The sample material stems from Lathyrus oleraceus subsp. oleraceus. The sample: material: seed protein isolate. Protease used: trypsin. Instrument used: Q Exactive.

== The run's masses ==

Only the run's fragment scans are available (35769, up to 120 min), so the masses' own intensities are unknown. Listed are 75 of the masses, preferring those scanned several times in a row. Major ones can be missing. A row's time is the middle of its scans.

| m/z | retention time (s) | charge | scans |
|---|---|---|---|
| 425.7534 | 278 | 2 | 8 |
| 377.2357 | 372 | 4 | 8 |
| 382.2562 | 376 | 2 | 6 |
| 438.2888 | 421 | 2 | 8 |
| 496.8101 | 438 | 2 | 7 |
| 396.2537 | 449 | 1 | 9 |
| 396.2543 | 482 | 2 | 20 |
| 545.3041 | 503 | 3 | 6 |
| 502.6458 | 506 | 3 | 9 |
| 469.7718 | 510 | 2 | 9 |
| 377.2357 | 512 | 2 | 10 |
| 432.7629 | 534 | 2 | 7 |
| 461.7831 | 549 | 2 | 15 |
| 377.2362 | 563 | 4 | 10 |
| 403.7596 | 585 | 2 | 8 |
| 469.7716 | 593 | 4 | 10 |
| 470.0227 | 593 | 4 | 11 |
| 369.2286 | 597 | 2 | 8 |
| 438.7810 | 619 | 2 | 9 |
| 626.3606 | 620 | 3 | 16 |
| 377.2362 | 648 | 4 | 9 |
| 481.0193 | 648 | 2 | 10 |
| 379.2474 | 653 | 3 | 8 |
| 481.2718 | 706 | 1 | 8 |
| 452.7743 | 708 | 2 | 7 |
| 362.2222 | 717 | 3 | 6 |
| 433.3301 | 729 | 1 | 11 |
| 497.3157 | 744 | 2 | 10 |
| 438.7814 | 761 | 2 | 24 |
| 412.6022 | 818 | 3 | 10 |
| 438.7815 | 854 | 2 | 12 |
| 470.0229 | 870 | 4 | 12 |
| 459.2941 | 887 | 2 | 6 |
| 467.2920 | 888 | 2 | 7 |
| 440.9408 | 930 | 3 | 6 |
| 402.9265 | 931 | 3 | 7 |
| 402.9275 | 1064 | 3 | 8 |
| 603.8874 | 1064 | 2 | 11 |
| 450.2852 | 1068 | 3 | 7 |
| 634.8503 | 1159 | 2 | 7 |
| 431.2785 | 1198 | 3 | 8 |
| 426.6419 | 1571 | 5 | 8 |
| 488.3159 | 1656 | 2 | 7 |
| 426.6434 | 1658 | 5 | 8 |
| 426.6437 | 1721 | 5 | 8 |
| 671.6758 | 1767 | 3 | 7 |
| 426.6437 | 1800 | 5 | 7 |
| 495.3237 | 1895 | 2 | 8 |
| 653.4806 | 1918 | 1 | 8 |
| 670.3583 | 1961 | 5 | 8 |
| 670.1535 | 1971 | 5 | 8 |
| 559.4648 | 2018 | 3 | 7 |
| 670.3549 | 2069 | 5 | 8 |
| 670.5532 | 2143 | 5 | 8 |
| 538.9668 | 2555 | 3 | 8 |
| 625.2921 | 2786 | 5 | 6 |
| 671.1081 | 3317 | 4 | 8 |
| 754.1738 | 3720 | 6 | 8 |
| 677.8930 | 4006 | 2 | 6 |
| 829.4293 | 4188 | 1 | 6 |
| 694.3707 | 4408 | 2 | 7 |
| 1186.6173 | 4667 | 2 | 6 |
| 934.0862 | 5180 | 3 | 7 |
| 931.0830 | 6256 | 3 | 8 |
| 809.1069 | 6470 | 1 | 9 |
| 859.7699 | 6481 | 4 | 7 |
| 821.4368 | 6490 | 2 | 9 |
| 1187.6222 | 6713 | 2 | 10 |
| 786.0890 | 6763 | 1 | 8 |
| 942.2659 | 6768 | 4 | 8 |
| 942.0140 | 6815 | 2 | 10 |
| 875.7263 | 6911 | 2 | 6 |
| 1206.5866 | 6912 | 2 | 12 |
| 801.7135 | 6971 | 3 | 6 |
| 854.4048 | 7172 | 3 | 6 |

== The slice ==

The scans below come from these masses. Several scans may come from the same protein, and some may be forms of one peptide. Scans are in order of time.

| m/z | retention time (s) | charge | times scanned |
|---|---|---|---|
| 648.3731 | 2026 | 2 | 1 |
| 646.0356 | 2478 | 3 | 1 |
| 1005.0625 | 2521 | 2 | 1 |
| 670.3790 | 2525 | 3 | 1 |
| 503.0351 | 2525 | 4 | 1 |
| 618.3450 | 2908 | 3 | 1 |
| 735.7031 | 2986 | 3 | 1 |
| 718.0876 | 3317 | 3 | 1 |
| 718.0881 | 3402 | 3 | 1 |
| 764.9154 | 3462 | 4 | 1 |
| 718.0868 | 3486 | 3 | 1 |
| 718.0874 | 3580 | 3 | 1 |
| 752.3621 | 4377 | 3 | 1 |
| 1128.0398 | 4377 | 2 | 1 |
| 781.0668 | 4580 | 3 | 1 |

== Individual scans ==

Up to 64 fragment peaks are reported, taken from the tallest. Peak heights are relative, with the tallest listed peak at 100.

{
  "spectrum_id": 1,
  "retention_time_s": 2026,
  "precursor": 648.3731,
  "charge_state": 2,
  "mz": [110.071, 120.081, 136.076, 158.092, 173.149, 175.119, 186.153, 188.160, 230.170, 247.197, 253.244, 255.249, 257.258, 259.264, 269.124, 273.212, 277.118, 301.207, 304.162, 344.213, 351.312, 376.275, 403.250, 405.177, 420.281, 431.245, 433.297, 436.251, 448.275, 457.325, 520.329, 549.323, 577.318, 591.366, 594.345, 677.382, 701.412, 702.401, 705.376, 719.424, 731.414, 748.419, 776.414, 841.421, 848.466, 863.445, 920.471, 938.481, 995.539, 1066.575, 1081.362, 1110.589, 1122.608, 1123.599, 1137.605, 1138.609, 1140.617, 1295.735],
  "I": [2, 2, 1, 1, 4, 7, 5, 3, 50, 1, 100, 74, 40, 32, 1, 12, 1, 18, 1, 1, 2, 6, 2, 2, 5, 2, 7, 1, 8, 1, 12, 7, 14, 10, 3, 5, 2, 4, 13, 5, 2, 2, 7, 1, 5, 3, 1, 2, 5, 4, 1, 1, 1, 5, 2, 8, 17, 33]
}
Assignments:
y1: 376.275
y2: 433.297
y3: 520.329
y4: 591.366
y5: 719.424
y6: 848.466
y7: 995.539
b1: 301.207
b2: 448.275
b3: 577.318
b4: 705.376
b5: 776.414
b6: 863.445
b7: 920.471
y5-H2O: 701.412
y5-NH3: 702.401
a1: 273.212
a2: 420.281
a3: 549.323
a4: 677.382
a5: 748.419
prec: 1295.735
internal-FEQ: 405.177
imm. F: 120.081
cleaved tag: 230.170
Proposed sequence: [TMT6plex]-AFEQASGK[TMT6plex]
Confidence: confident, 99%

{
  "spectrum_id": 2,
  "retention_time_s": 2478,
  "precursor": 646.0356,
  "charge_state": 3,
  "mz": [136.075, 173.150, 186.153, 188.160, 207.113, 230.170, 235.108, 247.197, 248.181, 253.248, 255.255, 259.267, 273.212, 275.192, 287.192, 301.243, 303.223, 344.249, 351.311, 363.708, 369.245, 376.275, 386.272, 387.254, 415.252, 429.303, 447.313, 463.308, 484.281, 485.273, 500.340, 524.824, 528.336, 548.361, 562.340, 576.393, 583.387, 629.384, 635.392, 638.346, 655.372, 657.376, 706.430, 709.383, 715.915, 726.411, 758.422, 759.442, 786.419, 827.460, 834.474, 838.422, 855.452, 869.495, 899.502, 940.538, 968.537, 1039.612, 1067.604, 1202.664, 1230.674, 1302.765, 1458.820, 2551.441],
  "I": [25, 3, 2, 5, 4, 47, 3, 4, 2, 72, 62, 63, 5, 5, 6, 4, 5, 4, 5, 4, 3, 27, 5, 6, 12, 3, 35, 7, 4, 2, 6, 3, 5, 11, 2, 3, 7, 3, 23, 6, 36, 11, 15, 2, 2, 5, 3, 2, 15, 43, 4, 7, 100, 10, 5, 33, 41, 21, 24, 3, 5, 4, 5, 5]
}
Assignments:
y1: 376.275
y2: 447.313
y3: 548.361
y4: 635.392
y5: 706.430
y6: 869.495
b1: 386.272
b4: 655.372
b5: 726.411
b5++: 363.708
b6: 855.452
b7: 968.537
b8: 1067.604
b9: 1230.674
y2-H2O: 429.303
b4-NH3: 638.346
b5-NH3: 709.383
b6-NH3: 838.422
a6: 827.460
a7: 940.538
a8: 1039.612
internal-YA-CO: 207.113
internal-YA: 235.108
imm. Y: 136.075
cleaved tag: 230.170
Proposed sequence: [TMT6plex]-RPGDAEIVYASTAK[TMT6plex]
Confidence: confident, 99%

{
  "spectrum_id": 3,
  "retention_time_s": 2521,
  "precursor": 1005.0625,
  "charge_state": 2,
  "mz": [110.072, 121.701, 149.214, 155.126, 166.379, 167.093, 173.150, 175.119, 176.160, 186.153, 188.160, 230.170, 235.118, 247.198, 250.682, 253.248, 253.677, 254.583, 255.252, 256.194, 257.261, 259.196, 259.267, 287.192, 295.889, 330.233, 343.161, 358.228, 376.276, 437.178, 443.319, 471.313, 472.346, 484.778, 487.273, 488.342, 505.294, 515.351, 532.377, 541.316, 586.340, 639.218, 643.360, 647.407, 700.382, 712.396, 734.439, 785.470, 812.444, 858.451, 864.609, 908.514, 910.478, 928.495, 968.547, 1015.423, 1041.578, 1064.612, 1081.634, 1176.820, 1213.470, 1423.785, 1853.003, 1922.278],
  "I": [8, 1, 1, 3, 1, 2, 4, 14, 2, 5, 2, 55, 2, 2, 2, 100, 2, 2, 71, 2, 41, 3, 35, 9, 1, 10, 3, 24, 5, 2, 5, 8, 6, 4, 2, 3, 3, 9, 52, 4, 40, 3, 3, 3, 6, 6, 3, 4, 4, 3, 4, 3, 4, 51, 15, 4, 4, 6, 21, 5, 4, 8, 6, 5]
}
Assignments:
y1: 175.119
y2: 532.377
y3: 647.407
y4: 734.439
y6: 968.547
y7: 1081.634
y7++: 541.316
y11: 1423.785
y11++: 712.396
b1: 287.192
b2: 358.228
b3: 471.313
b4: 586.340
b5: 643.360
b6: 700.382
b8: 928.495
b9: 1041.578
y2-NH3: 515.351
y7-NH3: 1064.612
b8-H2O: 910.478
a1: 259.196
a2: 330.233
a3: 443.319
internal-PH: 235.118
internal-LDGG: 343.161
internal-PHSD: 437.178
imm. H: 110.072
cleaved tag: 230.170
Proposed sequence: [TMT6plex]-GALDGGLDIPHSDK[TMT6plex]R
Confidence: confident, 99%

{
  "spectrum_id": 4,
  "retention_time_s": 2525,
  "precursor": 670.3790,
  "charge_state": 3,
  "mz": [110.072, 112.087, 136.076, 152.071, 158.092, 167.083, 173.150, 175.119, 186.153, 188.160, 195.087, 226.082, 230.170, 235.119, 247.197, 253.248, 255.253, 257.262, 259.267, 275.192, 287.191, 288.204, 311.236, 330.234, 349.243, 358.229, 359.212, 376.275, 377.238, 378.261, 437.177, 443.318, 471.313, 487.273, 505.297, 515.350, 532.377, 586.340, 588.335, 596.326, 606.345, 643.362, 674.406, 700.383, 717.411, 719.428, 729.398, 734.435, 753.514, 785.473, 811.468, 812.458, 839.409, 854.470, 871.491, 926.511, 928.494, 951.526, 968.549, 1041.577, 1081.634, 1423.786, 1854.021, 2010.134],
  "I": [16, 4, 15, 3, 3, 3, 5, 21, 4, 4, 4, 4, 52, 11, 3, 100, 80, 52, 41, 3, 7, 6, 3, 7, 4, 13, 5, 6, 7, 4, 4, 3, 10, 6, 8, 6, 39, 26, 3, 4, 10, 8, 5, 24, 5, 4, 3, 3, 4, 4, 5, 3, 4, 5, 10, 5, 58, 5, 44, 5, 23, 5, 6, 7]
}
The same neutral mass as scan 3, in a different charge state and at about the same time. Recurring here: that scan's b8, b9, y1, y2, y4, y6, y7 and y11.
Assignments:
y1: 175.119
y2: 532.377
y4: 734.435
y5: 871.491
y6: 968.549
y7: 1081.634
y11: 1423.786
b1: 287.191
b2: 358.229
b3: 471.313
b4: 586.340
b5: 643.362
b6: 700.383
b8: 928.494
b9: 1041.577
y1-NH3: 158.092
y2-NH3: 515.350
y4-NH3: 717.411
y4-NH3++: 359.212
y5-NH3: 854.470
y6-NH3: 951.526
a2: 330.234
a3: 443.318
internal-PH: 235.119
internal-PHSD: 437.177
imm. H: 110.072
imm. R-NH3: 112.087
cleaved tag: 230.170
Proposed sequence: [TMT6plex]-GALDGGLDIPHSDK[TMT6plex]R
Confidence: confident, 99%

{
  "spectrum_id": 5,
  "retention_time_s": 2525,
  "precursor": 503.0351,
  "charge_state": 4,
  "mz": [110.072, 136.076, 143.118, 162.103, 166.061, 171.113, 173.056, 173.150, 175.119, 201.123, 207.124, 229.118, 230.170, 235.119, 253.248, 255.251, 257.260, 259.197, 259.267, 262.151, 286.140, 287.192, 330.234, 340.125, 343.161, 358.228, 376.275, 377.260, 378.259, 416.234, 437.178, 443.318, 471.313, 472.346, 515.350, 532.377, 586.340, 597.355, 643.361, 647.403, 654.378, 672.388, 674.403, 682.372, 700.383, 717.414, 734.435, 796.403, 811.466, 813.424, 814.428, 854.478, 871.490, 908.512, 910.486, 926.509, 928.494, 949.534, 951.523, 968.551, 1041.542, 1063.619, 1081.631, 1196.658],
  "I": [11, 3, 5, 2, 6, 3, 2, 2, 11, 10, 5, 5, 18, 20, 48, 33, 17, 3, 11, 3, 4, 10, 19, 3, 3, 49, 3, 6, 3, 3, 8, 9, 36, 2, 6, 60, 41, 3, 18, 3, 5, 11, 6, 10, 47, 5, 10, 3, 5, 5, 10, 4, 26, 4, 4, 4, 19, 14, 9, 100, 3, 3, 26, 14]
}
The same neutral mass as scan 3, at another charge and at about the same time. Shared peaks include that scan's b6, b8, y1, y2, y3, y4, y6 and y7.
Assignments:
y1: 175.119
y2: 532.377
y3: 647.403
y4: 734.435
y5: 871.490
y6: 968.551
y7: 1081.631
y8: 1196.658
b1: 287.192
b2: 358.228
b3: 471.313
b4: 586.340
b5: 643.361
b6: 700.383
b8: 928.494
y2-NH3: 515.350
y4-NH3: 717.414
y6-NH3: 951.523
y7-H2O: 1063.619
b6-H2O: 682.372
b8-H2O: 910.486
a1: 259.197
a2: 330.234
a3: 443.318
a6: 672.388
internal-GL-CO: 143.118
internal-GL: 171.113
internal-DG: 173.056
internal-LD-CO: 201.123
internal-PH-CO: 207.124
internal-LD: 229.118
internal-PH: 235.119
internal-LDG: 286.140
internal-HSD: 340.125
internal-LDGG: 343.161
internal-PHSD: 437.178
imm. H: 110.072
cleaved tag: 230.170
Proposed sequence: [TMT6plex]-GALDGGLDIPHSDK[TMT6plex]R
Confidence: confident, 99%

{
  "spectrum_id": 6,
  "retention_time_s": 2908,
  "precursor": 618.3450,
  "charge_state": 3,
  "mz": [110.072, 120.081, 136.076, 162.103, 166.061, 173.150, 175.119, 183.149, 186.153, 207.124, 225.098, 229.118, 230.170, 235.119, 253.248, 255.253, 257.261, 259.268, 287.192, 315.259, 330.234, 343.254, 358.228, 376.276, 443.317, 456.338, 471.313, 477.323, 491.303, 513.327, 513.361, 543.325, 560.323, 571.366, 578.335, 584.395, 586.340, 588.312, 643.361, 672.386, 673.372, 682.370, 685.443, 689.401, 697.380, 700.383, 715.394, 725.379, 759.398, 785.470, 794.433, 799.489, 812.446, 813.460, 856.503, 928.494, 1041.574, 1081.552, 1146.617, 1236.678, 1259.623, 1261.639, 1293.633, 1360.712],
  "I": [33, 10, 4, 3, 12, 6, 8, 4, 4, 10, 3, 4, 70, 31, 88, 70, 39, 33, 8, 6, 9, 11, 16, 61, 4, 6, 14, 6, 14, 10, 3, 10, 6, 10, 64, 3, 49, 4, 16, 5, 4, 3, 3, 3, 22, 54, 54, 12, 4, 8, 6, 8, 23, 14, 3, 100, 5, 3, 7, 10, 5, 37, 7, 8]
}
Against scan 3, the neutral mass is about 156.10 Da lighter. Shared peaks include scan 3's b1, b2, b3, b4, b5, b6, b8 and b9. Moved by the same mass: scan 3's y2 to 376.276 (y1 here), y3 to 491.303 (y2 here), y4 to 578.335 (y3 here), y6 to 812.446 (y5 here).
Assignments:
y1: 376.276
y2: 491.303
y3: 578.335
y4: 715.394
y5: 812.446
b1: 287.192
b2: 358.228
b3: 471.313
b4: 586.340
b5: 643.361
b6: 700.383
b7: 813.460
b8: 928.494
b9: 1041.574
y3-H2O: 560.323
y4-H2O: 697.380
y5-H2O: 794.433
b6-H2O: 682.370
a2: 330.234
a3: 443.317
a6: 672.386
a7: 785.470
internal-PH-CO: 207.124
internal-HS: 225.098
internal-LD: 229.118
internal-PH: 235.119
imm. H: 110.072
cleaved tag: 230.170
Proposed sequence: [TMT6plex]-GALDGGLDIPHSDK[TMT6plex]
Confidence: confident, 99%

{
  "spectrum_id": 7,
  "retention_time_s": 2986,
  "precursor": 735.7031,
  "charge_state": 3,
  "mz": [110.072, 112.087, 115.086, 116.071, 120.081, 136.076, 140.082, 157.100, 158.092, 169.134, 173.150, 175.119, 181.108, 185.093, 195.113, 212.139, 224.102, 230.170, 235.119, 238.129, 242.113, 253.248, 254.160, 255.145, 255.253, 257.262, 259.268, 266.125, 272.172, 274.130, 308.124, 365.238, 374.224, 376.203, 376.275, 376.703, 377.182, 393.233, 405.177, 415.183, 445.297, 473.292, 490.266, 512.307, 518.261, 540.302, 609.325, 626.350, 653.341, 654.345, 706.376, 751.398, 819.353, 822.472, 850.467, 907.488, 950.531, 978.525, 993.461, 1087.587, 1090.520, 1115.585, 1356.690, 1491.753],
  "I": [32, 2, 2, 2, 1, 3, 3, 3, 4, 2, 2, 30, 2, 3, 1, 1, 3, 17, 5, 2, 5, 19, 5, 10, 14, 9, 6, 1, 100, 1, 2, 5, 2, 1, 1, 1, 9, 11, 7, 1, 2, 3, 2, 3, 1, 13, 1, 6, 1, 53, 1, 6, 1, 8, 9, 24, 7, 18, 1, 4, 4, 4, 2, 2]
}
Assignments:
y1: 175.119
y2: 272.172
y9: 993.461
y10: 1090.520
b1: 393.233
b2: 540.302
b3: 654.345
b4: 751.398
b5: 850.467
b6: 907.488
b7: 978.525
b8: 1115.585
b11: 1356.690
y1-NH3: 158.092
y2-H2O: 254.160
y2-NH3: 255.145
a1: 365.238
a2: 512.307
a3: 626.350
a5: 822.472
a7: 950.531
a8: 1087.587
internal-PS: 185.093
internal-PSG-H2O: 224.102
internal-HP: 235.119
internal-PSG: 242.113
internal-GAH: 266.125
internal-SGY: 308.124
internal-PSGY: 405.177
internal-IGED: 415.183
internal-PSGYI: 518.261
imm. H: 110.072
imm. R-NH3: 112.087
imm. F: 120.081
imm. Y: 136.076
cleaved tag: 230.170
Proposed sequence: [TMT6plex]-YFNPVGAHPSGYIGEDPR
Confidence: confident, 99%

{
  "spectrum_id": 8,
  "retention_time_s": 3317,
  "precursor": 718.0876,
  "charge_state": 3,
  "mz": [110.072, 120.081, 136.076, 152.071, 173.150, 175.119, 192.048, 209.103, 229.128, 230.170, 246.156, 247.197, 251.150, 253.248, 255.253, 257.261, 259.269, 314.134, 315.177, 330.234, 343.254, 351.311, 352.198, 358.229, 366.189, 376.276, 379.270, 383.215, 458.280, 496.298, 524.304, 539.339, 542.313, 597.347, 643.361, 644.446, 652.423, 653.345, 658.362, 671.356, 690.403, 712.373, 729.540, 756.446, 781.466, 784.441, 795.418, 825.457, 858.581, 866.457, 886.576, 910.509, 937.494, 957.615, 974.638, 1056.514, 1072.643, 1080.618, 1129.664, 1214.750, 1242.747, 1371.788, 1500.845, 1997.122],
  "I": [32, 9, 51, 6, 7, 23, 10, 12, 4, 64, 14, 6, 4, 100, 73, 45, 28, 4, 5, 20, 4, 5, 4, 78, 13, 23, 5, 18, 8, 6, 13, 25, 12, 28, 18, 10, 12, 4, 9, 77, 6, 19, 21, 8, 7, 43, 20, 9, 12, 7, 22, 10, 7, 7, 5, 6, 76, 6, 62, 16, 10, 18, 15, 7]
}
Assignments:
y1: 376.276
y2: 539.339
y3: 652.423
y4: 781.466
y5: 910.509
y7: 1080.618
b2: 644.446
b3++: 379.270
b4: 886.576
b5: 957.615
b6: 1072.643
b7: 1129.664
b8: 1242.747
b9: 1371.788
a3: 729.540
a4: 858.581
a8: 1214.750
imm. Y: 136.076
cleaved tag: 230.170
Proposed sequence: [TMT6plex]-K[TMT6plex]GIEADGIEELYK[TMT6plex]
Confidence: possible, 50%
Next best: [TMT6plex]-K[TMT6plex]GIEADGLEELYK[TMT6plex] - possible, 50%

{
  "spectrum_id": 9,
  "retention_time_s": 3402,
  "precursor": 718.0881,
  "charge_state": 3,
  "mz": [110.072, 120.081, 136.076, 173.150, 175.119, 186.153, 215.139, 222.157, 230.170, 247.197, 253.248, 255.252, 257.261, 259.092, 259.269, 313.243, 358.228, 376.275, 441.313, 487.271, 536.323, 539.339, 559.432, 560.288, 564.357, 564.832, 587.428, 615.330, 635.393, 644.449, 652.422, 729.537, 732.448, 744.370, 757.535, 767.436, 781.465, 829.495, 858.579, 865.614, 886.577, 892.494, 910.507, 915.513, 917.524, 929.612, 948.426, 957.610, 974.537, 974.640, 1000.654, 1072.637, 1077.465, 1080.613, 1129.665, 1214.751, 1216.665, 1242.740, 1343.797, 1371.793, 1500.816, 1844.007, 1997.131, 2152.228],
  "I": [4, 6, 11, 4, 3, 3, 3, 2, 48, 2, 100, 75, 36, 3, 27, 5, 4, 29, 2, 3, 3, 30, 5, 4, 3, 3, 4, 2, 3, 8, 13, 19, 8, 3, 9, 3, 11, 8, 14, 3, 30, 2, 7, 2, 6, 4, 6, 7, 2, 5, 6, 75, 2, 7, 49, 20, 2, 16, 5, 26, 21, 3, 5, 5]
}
Assignments:
y1: 376.275
y2: 539.339
y3: 652.422
y4: 781.465
y5: 910.507
y7: 1080.613
b1: 587.428
b2: 644.449
b3: 757.535
b4: 886.577
b5: 957.610
b6: 1072.637
b7: 1129.665
b8: 1242.740
b9: 1371.793
y3-NH3: 635.393
y5-H2O: 892.494
a1: 559.432
a3: 729.537
a4: 858.579
a5: 929.612
a8: 1214.751
a9: 1343.797
internal-EE: 259.092
imm. Y: 136.076
cleaved tag: 230.170
Proposed sequence: [TMT6plex]-K[TMT6plex]GIEADGIEELYK[TMT6plex]
Confidence: possible, 50%
Next best: [TMT6plex]-K[TMT6plex]GIEADGLEELYK[TMT6plex] - possible, 50%

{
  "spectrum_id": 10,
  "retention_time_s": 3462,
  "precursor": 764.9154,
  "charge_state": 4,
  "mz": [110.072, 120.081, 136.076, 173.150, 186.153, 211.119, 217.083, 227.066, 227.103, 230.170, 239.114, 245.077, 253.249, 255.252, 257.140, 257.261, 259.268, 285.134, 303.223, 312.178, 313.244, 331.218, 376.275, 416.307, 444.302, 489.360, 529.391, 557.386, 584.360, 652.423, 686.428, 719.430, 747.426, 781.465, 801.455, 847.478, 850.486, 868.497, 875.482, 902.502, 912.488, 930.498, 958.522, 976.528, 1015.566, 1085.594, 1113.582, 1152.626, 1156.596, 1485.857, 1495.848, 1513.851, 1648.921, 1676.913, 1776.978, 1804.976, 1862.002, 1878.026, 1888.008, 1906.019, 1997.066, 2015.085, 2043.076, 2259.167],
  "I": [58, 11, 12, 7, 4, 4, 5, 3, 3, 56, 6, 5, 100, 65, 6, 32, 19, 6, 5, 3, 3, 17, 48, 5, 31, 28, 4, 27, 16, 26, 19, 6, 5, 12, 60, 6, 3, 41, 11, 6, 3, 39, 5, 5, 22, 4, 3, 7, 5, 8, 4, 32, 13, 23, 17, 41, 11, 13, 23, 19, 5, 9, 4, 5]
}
Assignments:
y1: 376.275
y2: 489.360
y3: 652.423
y12++: 1015.566
b1: 331.218
b2: 444.302
b3: 557.386
b4: 686.428
b5: 801.455
b6: 930.498
b8: 1156.596
b9: 1513.851
b10: 1676.913
b11: 1804.976
b12: 1906.019
b13: 2043.076
y5-NH3: 850.486
b6-H2O: 912.488
b9-H2O: 1495.848
b12-H2O: 1888.008
b15-H2O: 2259.167
a1: 303.223
a2: 416.307
a3: 529.391
a6: 902.502
a9: 1485.857
a10: 1648.921
a11: 1776.978
a12: 1878.026
a13: 2015.085
internal-TH-CO: 211.119
internal-ED-CO: 217.083
internal-ED-H2O: 227.066
internal-EP: 227.103
internal-TH: 239.114
internal-ED: 245.077
internal-HF-CO: 257.140
internal-HF: 285.134
internal-PEK[TMT6plex]: 584.360
internal-PEK[TMT6plex]Y: 747.426
internal-PEK[TMT6plex]YQ: 875.482
internal-PEK[TMT6plex]YQT: 976.528
imm. H: 110.072
imm. F: 120.081
imm. Y: 136.076
cleaved tag: 230.170
Proposed sequence: [TMT6plex]-TLIEDEPEK[TMT6plex]YQTHFSQYIK[TMT6plex]
Confidence: probable, 90%

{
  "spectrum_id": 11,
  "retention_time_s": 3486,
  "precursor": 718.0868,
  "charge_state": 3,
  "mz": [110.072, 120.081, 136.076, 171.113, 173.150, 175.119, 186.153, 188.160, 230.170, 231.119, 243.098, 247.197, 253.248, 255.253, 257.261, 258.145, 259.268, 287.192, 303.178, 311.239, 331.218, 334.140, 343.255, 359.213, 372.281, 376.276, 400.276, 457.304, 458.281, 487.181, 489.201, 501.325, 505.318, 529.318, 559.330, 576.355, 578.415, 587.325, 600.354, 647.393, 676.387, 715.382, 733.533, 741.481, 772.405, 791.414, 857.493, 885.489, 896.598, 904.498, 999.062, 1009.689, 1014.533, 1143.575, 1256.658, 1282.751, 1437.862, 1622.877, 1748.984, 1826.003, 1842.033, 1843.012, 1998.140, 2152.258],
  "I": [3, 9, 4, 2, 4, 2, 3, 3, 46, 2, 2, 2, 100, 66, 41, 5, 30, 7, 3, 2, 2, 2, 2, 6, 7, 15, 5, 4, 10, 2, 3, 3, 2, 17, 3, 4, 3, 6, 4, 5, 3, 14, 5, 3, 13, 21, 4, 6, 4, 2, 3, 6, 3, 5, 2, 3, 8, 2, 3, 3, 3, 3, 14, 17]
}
Assignments:
y1: 376.276
y2: 733.533
y3: 896.598
y4: 1009.689
y8: 1437.862
b1: 287.192
b2: 400.276
b3: 529.318
b4: 600.354
b5: 715.382
b6: 772.405
b7: 885.489
b8: 1014.533
b9: 1143.575
b10: 1256.658
a2: 372.281
a3: 501.325
a7: 857.493
prec: 2152.258
imm. Y: 136.076
cleaved tag: 230.170
Proposed sequence: [TMT6plex]-GIEADGIEELYK[TMT6plex]K[TMT6plex]
Confidence: possible, 50%
Next best: [TMT6plex]-GIEADGLEELYK[TMT6plex]K[TMT6plex] - possible, 50%

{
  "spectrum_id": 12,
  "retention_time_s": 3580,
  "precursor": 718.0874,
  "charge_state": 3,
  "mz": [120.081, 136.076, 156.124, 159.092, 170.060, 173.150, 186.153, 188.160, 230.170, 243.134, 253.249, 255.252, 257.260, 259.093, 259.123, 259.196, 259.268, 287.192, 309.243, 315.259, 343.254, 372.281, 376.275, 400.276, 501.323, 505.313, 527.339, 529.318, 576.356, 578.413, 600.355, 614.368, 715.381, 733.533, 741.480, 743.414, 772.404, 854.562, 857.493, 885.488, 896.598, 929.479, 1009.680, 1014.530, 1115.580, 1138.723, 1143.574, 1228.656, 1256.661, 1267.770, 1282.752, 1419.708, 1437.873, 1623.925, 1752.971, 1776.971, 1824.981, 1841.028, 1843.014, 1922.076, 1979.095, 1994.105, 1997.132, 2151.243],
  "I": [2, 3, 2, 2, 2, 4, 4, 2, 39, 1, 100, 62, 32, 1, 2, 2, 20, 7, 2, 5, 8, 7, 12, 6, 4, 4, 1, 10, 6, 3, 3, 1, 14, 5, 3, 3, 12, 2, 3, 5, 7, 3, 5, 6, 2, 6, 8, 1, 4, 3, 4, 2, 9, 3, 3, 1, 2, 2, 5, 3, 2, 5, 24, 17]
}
Assignments:
y1: 376.275
y2: 733.533
y3: 896.598
y4: 1009.680
y5: 1138.723
y6: 1267.770
y8: 1437.873
y10: 1623.925
y11: 1752.971
b1: 287.192
b2: 400.276
b3: 529.318
b4: 600.355
b5: 715.381
b6: 772.404
b7: 885.488
b8: 1014.530
b9: 1143.574
b10: 1256.661
b11: 1419.708
b12: 1776.971
a1: 259.196
a2: 372.281
a3: 501.323
a7: 857.493
a9: 1115.580
a10: 1228.656
imm. Y: 136.076
cleaved tag: 230.170
Proposed sequence: [TMT6plex]-GIEADGIEELYK[TMT6plex]K[TMT6plex]
Confidence: possible, 50%
Next best: [TMT6plex]-GIEADGLEELYK[TMT6plex]K[TMT6plex] - possible, 50%

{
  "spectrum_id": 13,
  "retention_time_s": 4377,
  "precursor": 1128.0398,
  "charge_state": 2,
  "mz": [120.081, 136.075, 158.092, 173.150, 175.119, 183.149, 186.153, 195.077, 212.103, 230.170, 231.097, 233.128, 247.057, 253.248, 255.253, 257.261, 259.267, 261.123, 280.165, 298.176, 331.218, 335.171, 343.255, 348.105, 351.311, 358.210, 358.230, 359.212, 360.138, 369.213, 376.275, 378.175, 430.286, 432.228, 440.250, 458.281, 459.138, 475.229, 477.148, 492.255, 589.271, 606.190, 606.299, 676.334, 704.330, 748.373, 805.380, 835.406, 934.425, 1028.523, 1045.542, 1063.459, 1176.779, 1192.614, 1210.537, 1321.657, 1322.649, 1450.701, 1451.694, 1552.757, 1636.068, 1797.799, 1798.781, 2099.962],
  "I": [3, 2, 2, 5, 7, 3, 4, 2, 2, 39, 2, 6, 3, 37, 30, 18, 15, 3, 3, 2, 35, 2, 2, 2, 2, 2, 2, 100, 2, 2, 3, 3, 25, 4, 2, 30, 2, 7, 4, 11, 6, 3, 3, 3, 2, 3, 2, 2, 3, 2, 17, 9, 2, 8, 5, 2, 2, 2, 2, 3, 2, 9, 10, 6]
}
Assignments:
y1: 175.119
y4: 492.255
y5: 606.299
y7: 748.373
y8: 835.406
y10: 1045.542
y11: 1192.614
y12: 1321.657
y13: 1450.701
y16: 1797.799
b1: 359.212
b2: 458.281
b4: 704.330
b5: 805.380
b6: 934.425
b7: 1063.459
b8: 1210.537
y1-NH3: 158.092
y3-NH3: 378.175
y4-NH3: 475.229
y5-NH3: 589.271
y10-NH3: 1028.523
a1: 331.218
a2: 430.286
a4: 676.334
internal-NP: 212.103
internal-TE: 231.097
internal-PY-CO: 233.128
internal-PC[+45.9877]: 247.057
internal-PY: 261.123
internal-PLS-H2O: 280.165
internal-PLS: 298.176
internal-PC[+45.9877]T: 348.105
internal-FPL: 358.210
internal-TEE: 360.138
internal-PLSA: 369.213
internal-PLSAA: 440.250
internal-PC[+45.9877]TE: 477.148
internal-PC[+45.9877]TEE: 606.190
imm. F: 120.081
imm. Y: 136.075
cleaved tag: 230.170
y12 isotope: 1322.649
y13 isotope: 1451.694
Proposed sequence: [+229.1629]-EVPC[+45.9877]TEEFPLSAANPYGR
Confidence: probable, 90%

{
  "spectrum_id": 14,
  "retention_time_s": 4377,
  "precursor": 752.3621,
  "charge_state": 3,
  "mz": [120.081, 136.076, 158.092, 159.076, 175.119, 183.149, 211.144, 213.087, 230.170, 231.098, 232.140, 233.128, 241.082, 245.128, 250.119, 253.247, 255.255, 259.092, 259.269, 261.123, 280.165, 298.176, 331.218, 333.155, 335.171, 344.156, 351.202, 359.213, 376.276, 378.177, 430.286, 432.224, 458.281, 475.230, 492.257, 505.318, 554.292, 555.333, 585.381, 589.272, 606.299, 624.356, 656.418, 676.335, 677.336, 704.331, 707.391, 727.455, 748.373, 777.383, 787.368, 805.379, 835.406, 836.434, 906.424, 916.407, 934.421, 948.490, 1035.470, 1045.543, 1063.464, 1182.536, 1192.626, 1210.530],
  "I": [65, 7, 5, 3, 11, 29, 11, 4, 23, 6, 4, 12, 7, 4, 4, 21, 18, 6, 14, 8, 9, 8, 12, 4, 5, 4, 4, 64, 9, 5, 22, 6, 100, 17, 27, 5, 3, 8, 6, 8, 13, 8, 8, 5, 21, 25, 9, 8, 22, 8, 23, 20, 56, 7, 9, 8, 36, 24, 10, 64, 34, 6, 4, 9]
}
Same neutral mass as scan 13, at another charge and at about the same time. Shared peaks include that scan's b7, b8, y1, y4, y5, y7, y8 and y10.
Assignments:
y1: 175.119
y2: 232.140
y4: 492.257
y5: 606.299
y6: 677.336
y7: 748.373
y8: 835.406
y9: 948.490
y10: 1045.543
b1: 359.213
b2: 458.281
b3: 555.333
b4: 704.331
b5: 805.379
b6: 934.421
b7: 1063.464
b8: 1210.530
y1-NH3: 158.092
y3-NH3: 378.177
y4-NH3: 475.230
y5-NH3: 589.272
b5-H2O: 787.368
b6-H2O: 916.407
a1: 331.218
a2: 430.286
a4: 676.335
a5: 777.383
a6: 906.424
a7: 1035.470
a8: 1182.536
internal-SA: 159.076
internal-PL-CO: 183.149
internal-PL: 211.144
internal-TE-H2O: 213.087
internal-TE: 231.098
internal-PY-CO: 233.128
internal-EE-H2O: 241.082
internal-FP: 245.128
internal-EE: 259.092
internal-PY: 261.123
internal-PLS-H2O: 280.165
internal-PLS: 298.176
internal-SAAN: 344.156
internal-PLSAAN: 554.292
imm. F: 120.081
imm. Y: 136.076
cleaved tag: 230.170
Proposed sequence: [+229.1629]-EVPC[+45.9877]TEEFPLSAANPYGR
Confidence: probable, 90%

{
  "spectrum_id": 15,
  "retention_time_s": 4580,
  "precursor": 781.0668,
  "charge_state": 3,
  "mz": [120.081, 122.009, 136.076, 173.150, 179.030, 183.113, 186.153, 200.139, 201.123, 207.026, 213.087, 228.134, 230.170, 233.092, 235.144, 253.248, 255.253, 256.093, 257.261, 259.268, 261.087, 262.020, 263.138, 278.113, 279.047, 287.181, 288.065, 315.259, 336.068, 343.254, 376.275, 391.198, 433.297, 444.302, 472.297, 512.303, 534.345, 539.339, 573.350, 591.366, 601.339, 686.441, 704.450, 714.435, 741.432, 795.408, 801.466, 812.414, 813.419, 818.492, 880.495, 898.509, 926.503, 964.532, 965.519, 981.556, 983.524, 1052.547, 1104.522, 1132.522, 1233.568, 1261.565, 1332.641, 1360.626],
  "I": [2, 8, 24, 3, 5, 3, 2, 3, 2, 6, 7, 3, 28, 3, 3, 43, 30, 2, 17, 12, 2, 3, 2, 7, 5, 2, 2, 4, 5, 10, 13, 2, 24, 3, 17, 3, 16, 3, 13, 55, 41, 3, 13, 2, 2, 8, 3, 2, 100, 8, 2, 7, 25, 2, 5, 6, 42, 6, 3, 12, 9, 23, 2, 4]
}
Assignments:
y1: 376.275
y2: 433.297
y3: 534.345
y4: 591.366
y5: 704.450
y6: 818.492
y7: 981.556
b1: 343.254
b2: 472.297
b3: 601.339
b5: 813.419
b6: 926.503
b7: 983.524
b8: 1132.522
b9: 1261.565
b10: 1360.626
y4-H2O++: 287.181
y5-H2O: 686.441
y6-NH3: 801.466
y7-NH3: 964.532
b5-H2O: 795.408
b7-H2O: 965.519
a1: 315.259
a2: 444.302
a6: 898.509
a8: 1104.522
a9: 1233.568
a10: 1332.641
internal-GC[+45.9877]-CO: 179.030
internal-NL-CO: 200.139
internal-GC[+45.9877]: 207.026
internal-PD: 213.087
internal-NL: 228.134
internal-VY-CO: 235.144
internal-VY: 263.138
internal-YN: 278.113
internal-C[+45.9877]E: 279.047
internal-GC[+45.9877]E: 336.068
internal-YNL: 391.198
imm. Y: 136.076
cleaved tag: 230.170
Proposed sequence: [+229.1629]-LEEPDIGC[+45.9877]EVYNLGTGK[+229.1629]
Confidence: probable, 90%

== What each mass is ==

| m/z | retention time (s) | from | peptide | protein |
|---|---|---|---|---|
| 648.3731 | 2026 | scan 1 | [TMT6plex]-AFEQASGK[TMT6plex] | UDP-glucose 4-epimerase (A0A9D5BDK5) |
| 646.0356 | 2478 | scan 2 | [TMT6plex]-RPGDAEIVYASTAK[TMT6plex] | UDP-glucose 4-epimerase (A0A9D5BDK5) |
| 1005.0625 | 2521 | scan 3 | [TMT6plex]-GALDGGLDIPHSDK[TMT6plex]R | 60S ribosomal protein L5 (A0A9D5AU47) |
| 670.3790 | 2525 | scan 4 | [TMT6plex]-GALDGGLDIPHSDK[TMT6plex]R | 60S ribosomal protein L5 (A0A9D5AU47) |
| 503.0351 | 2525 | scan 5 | [TMT6plex]-GALDGGLDIPHSDK[TMT6plex]R | 60S ribosomal protein L5 (A0A9D5AU47) |
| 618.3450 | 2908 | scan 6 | [TMT6plex]-GALDGGLDIPHSDK[TMT6plex] | 60S ribosomal protein L5 (A0A9D5AU47) |
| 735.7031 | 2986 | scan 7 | [TMT6plex]-YFNPVGAHPSGYIGEDPR | UDP-glucose 4-epimerase (A0A9D5BDK5) |
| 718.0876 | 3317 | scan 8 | [TMT6plex]-K[TMT6plex]GIEADGIEELYK[TMT6plex] (I or L uncertain) | 60S ribosomal protein L5 (A0A9D5AU47) |
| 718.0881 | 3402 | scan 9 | [TMT6plex]-K[TMT6plex]GIEADGIEELYK[TMT6plex] (I or L uncertain) | 60S ribosomal protein L5 (A0A9D5AU47) |
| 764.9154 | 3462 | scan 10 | [TMT6plex]-TLIEDEPEK[TMT6plex]YQTHFSQYIK[TMT6plex] | a variant or close relative of 60S ribosomal protein L5 (A0A9D5AU47) |
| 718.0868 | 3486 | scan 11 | [TMT6plex]-GIEADGIEELYK[TMT6plex]K[TMT6plex] (I or L uncertain) | 60S ribosomal protein L5 (A0A9D5AU47) |
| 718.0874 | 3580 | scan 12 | [TMT6plex]-GIEADGIEELYK[TMT6plex]K[TMT6plex] (I or L uncertain) | 60S ribosomal protein L5 (A0A9D5AU47) |
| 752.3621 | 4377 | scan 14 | [+229.1629]-EVPC[+45.9877]TEEFPLSAANPYGR | UDP-glucose 4-epimerase (A0A9D5BDK5) |
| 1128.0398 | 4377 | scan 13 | [+229.1629]-EVPC[+45.9877]TEEFPLSAANPYGR | UDP-glucose 4-epimerase (A0A9D5BDK5) |
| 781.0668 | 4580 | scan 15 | [+229.1629]-LEEPDIGC[+45.9877]EVYNLGTGK[+229.1629] | UDP-glucose 4-epimerase (A0A9D5BDK5) |

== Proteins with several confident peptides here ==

- Scans 1, 2, 7, 13, 14 and 15: 5 peptides of UDP-glucose 4-epimerase (KIW84_025439, A0A9D5BDK5). These scans cover residues 179-196, 222-239, 295-311, 321-328 and 338-351 of its 389 residues.
- Scans 3, 4, 5, 6, 8, 9, 10, 11 and 12: 5 peptides of 60S ribosomal protein L5 (KIW84_045387, A0A9D5AU47) or of its close relatives.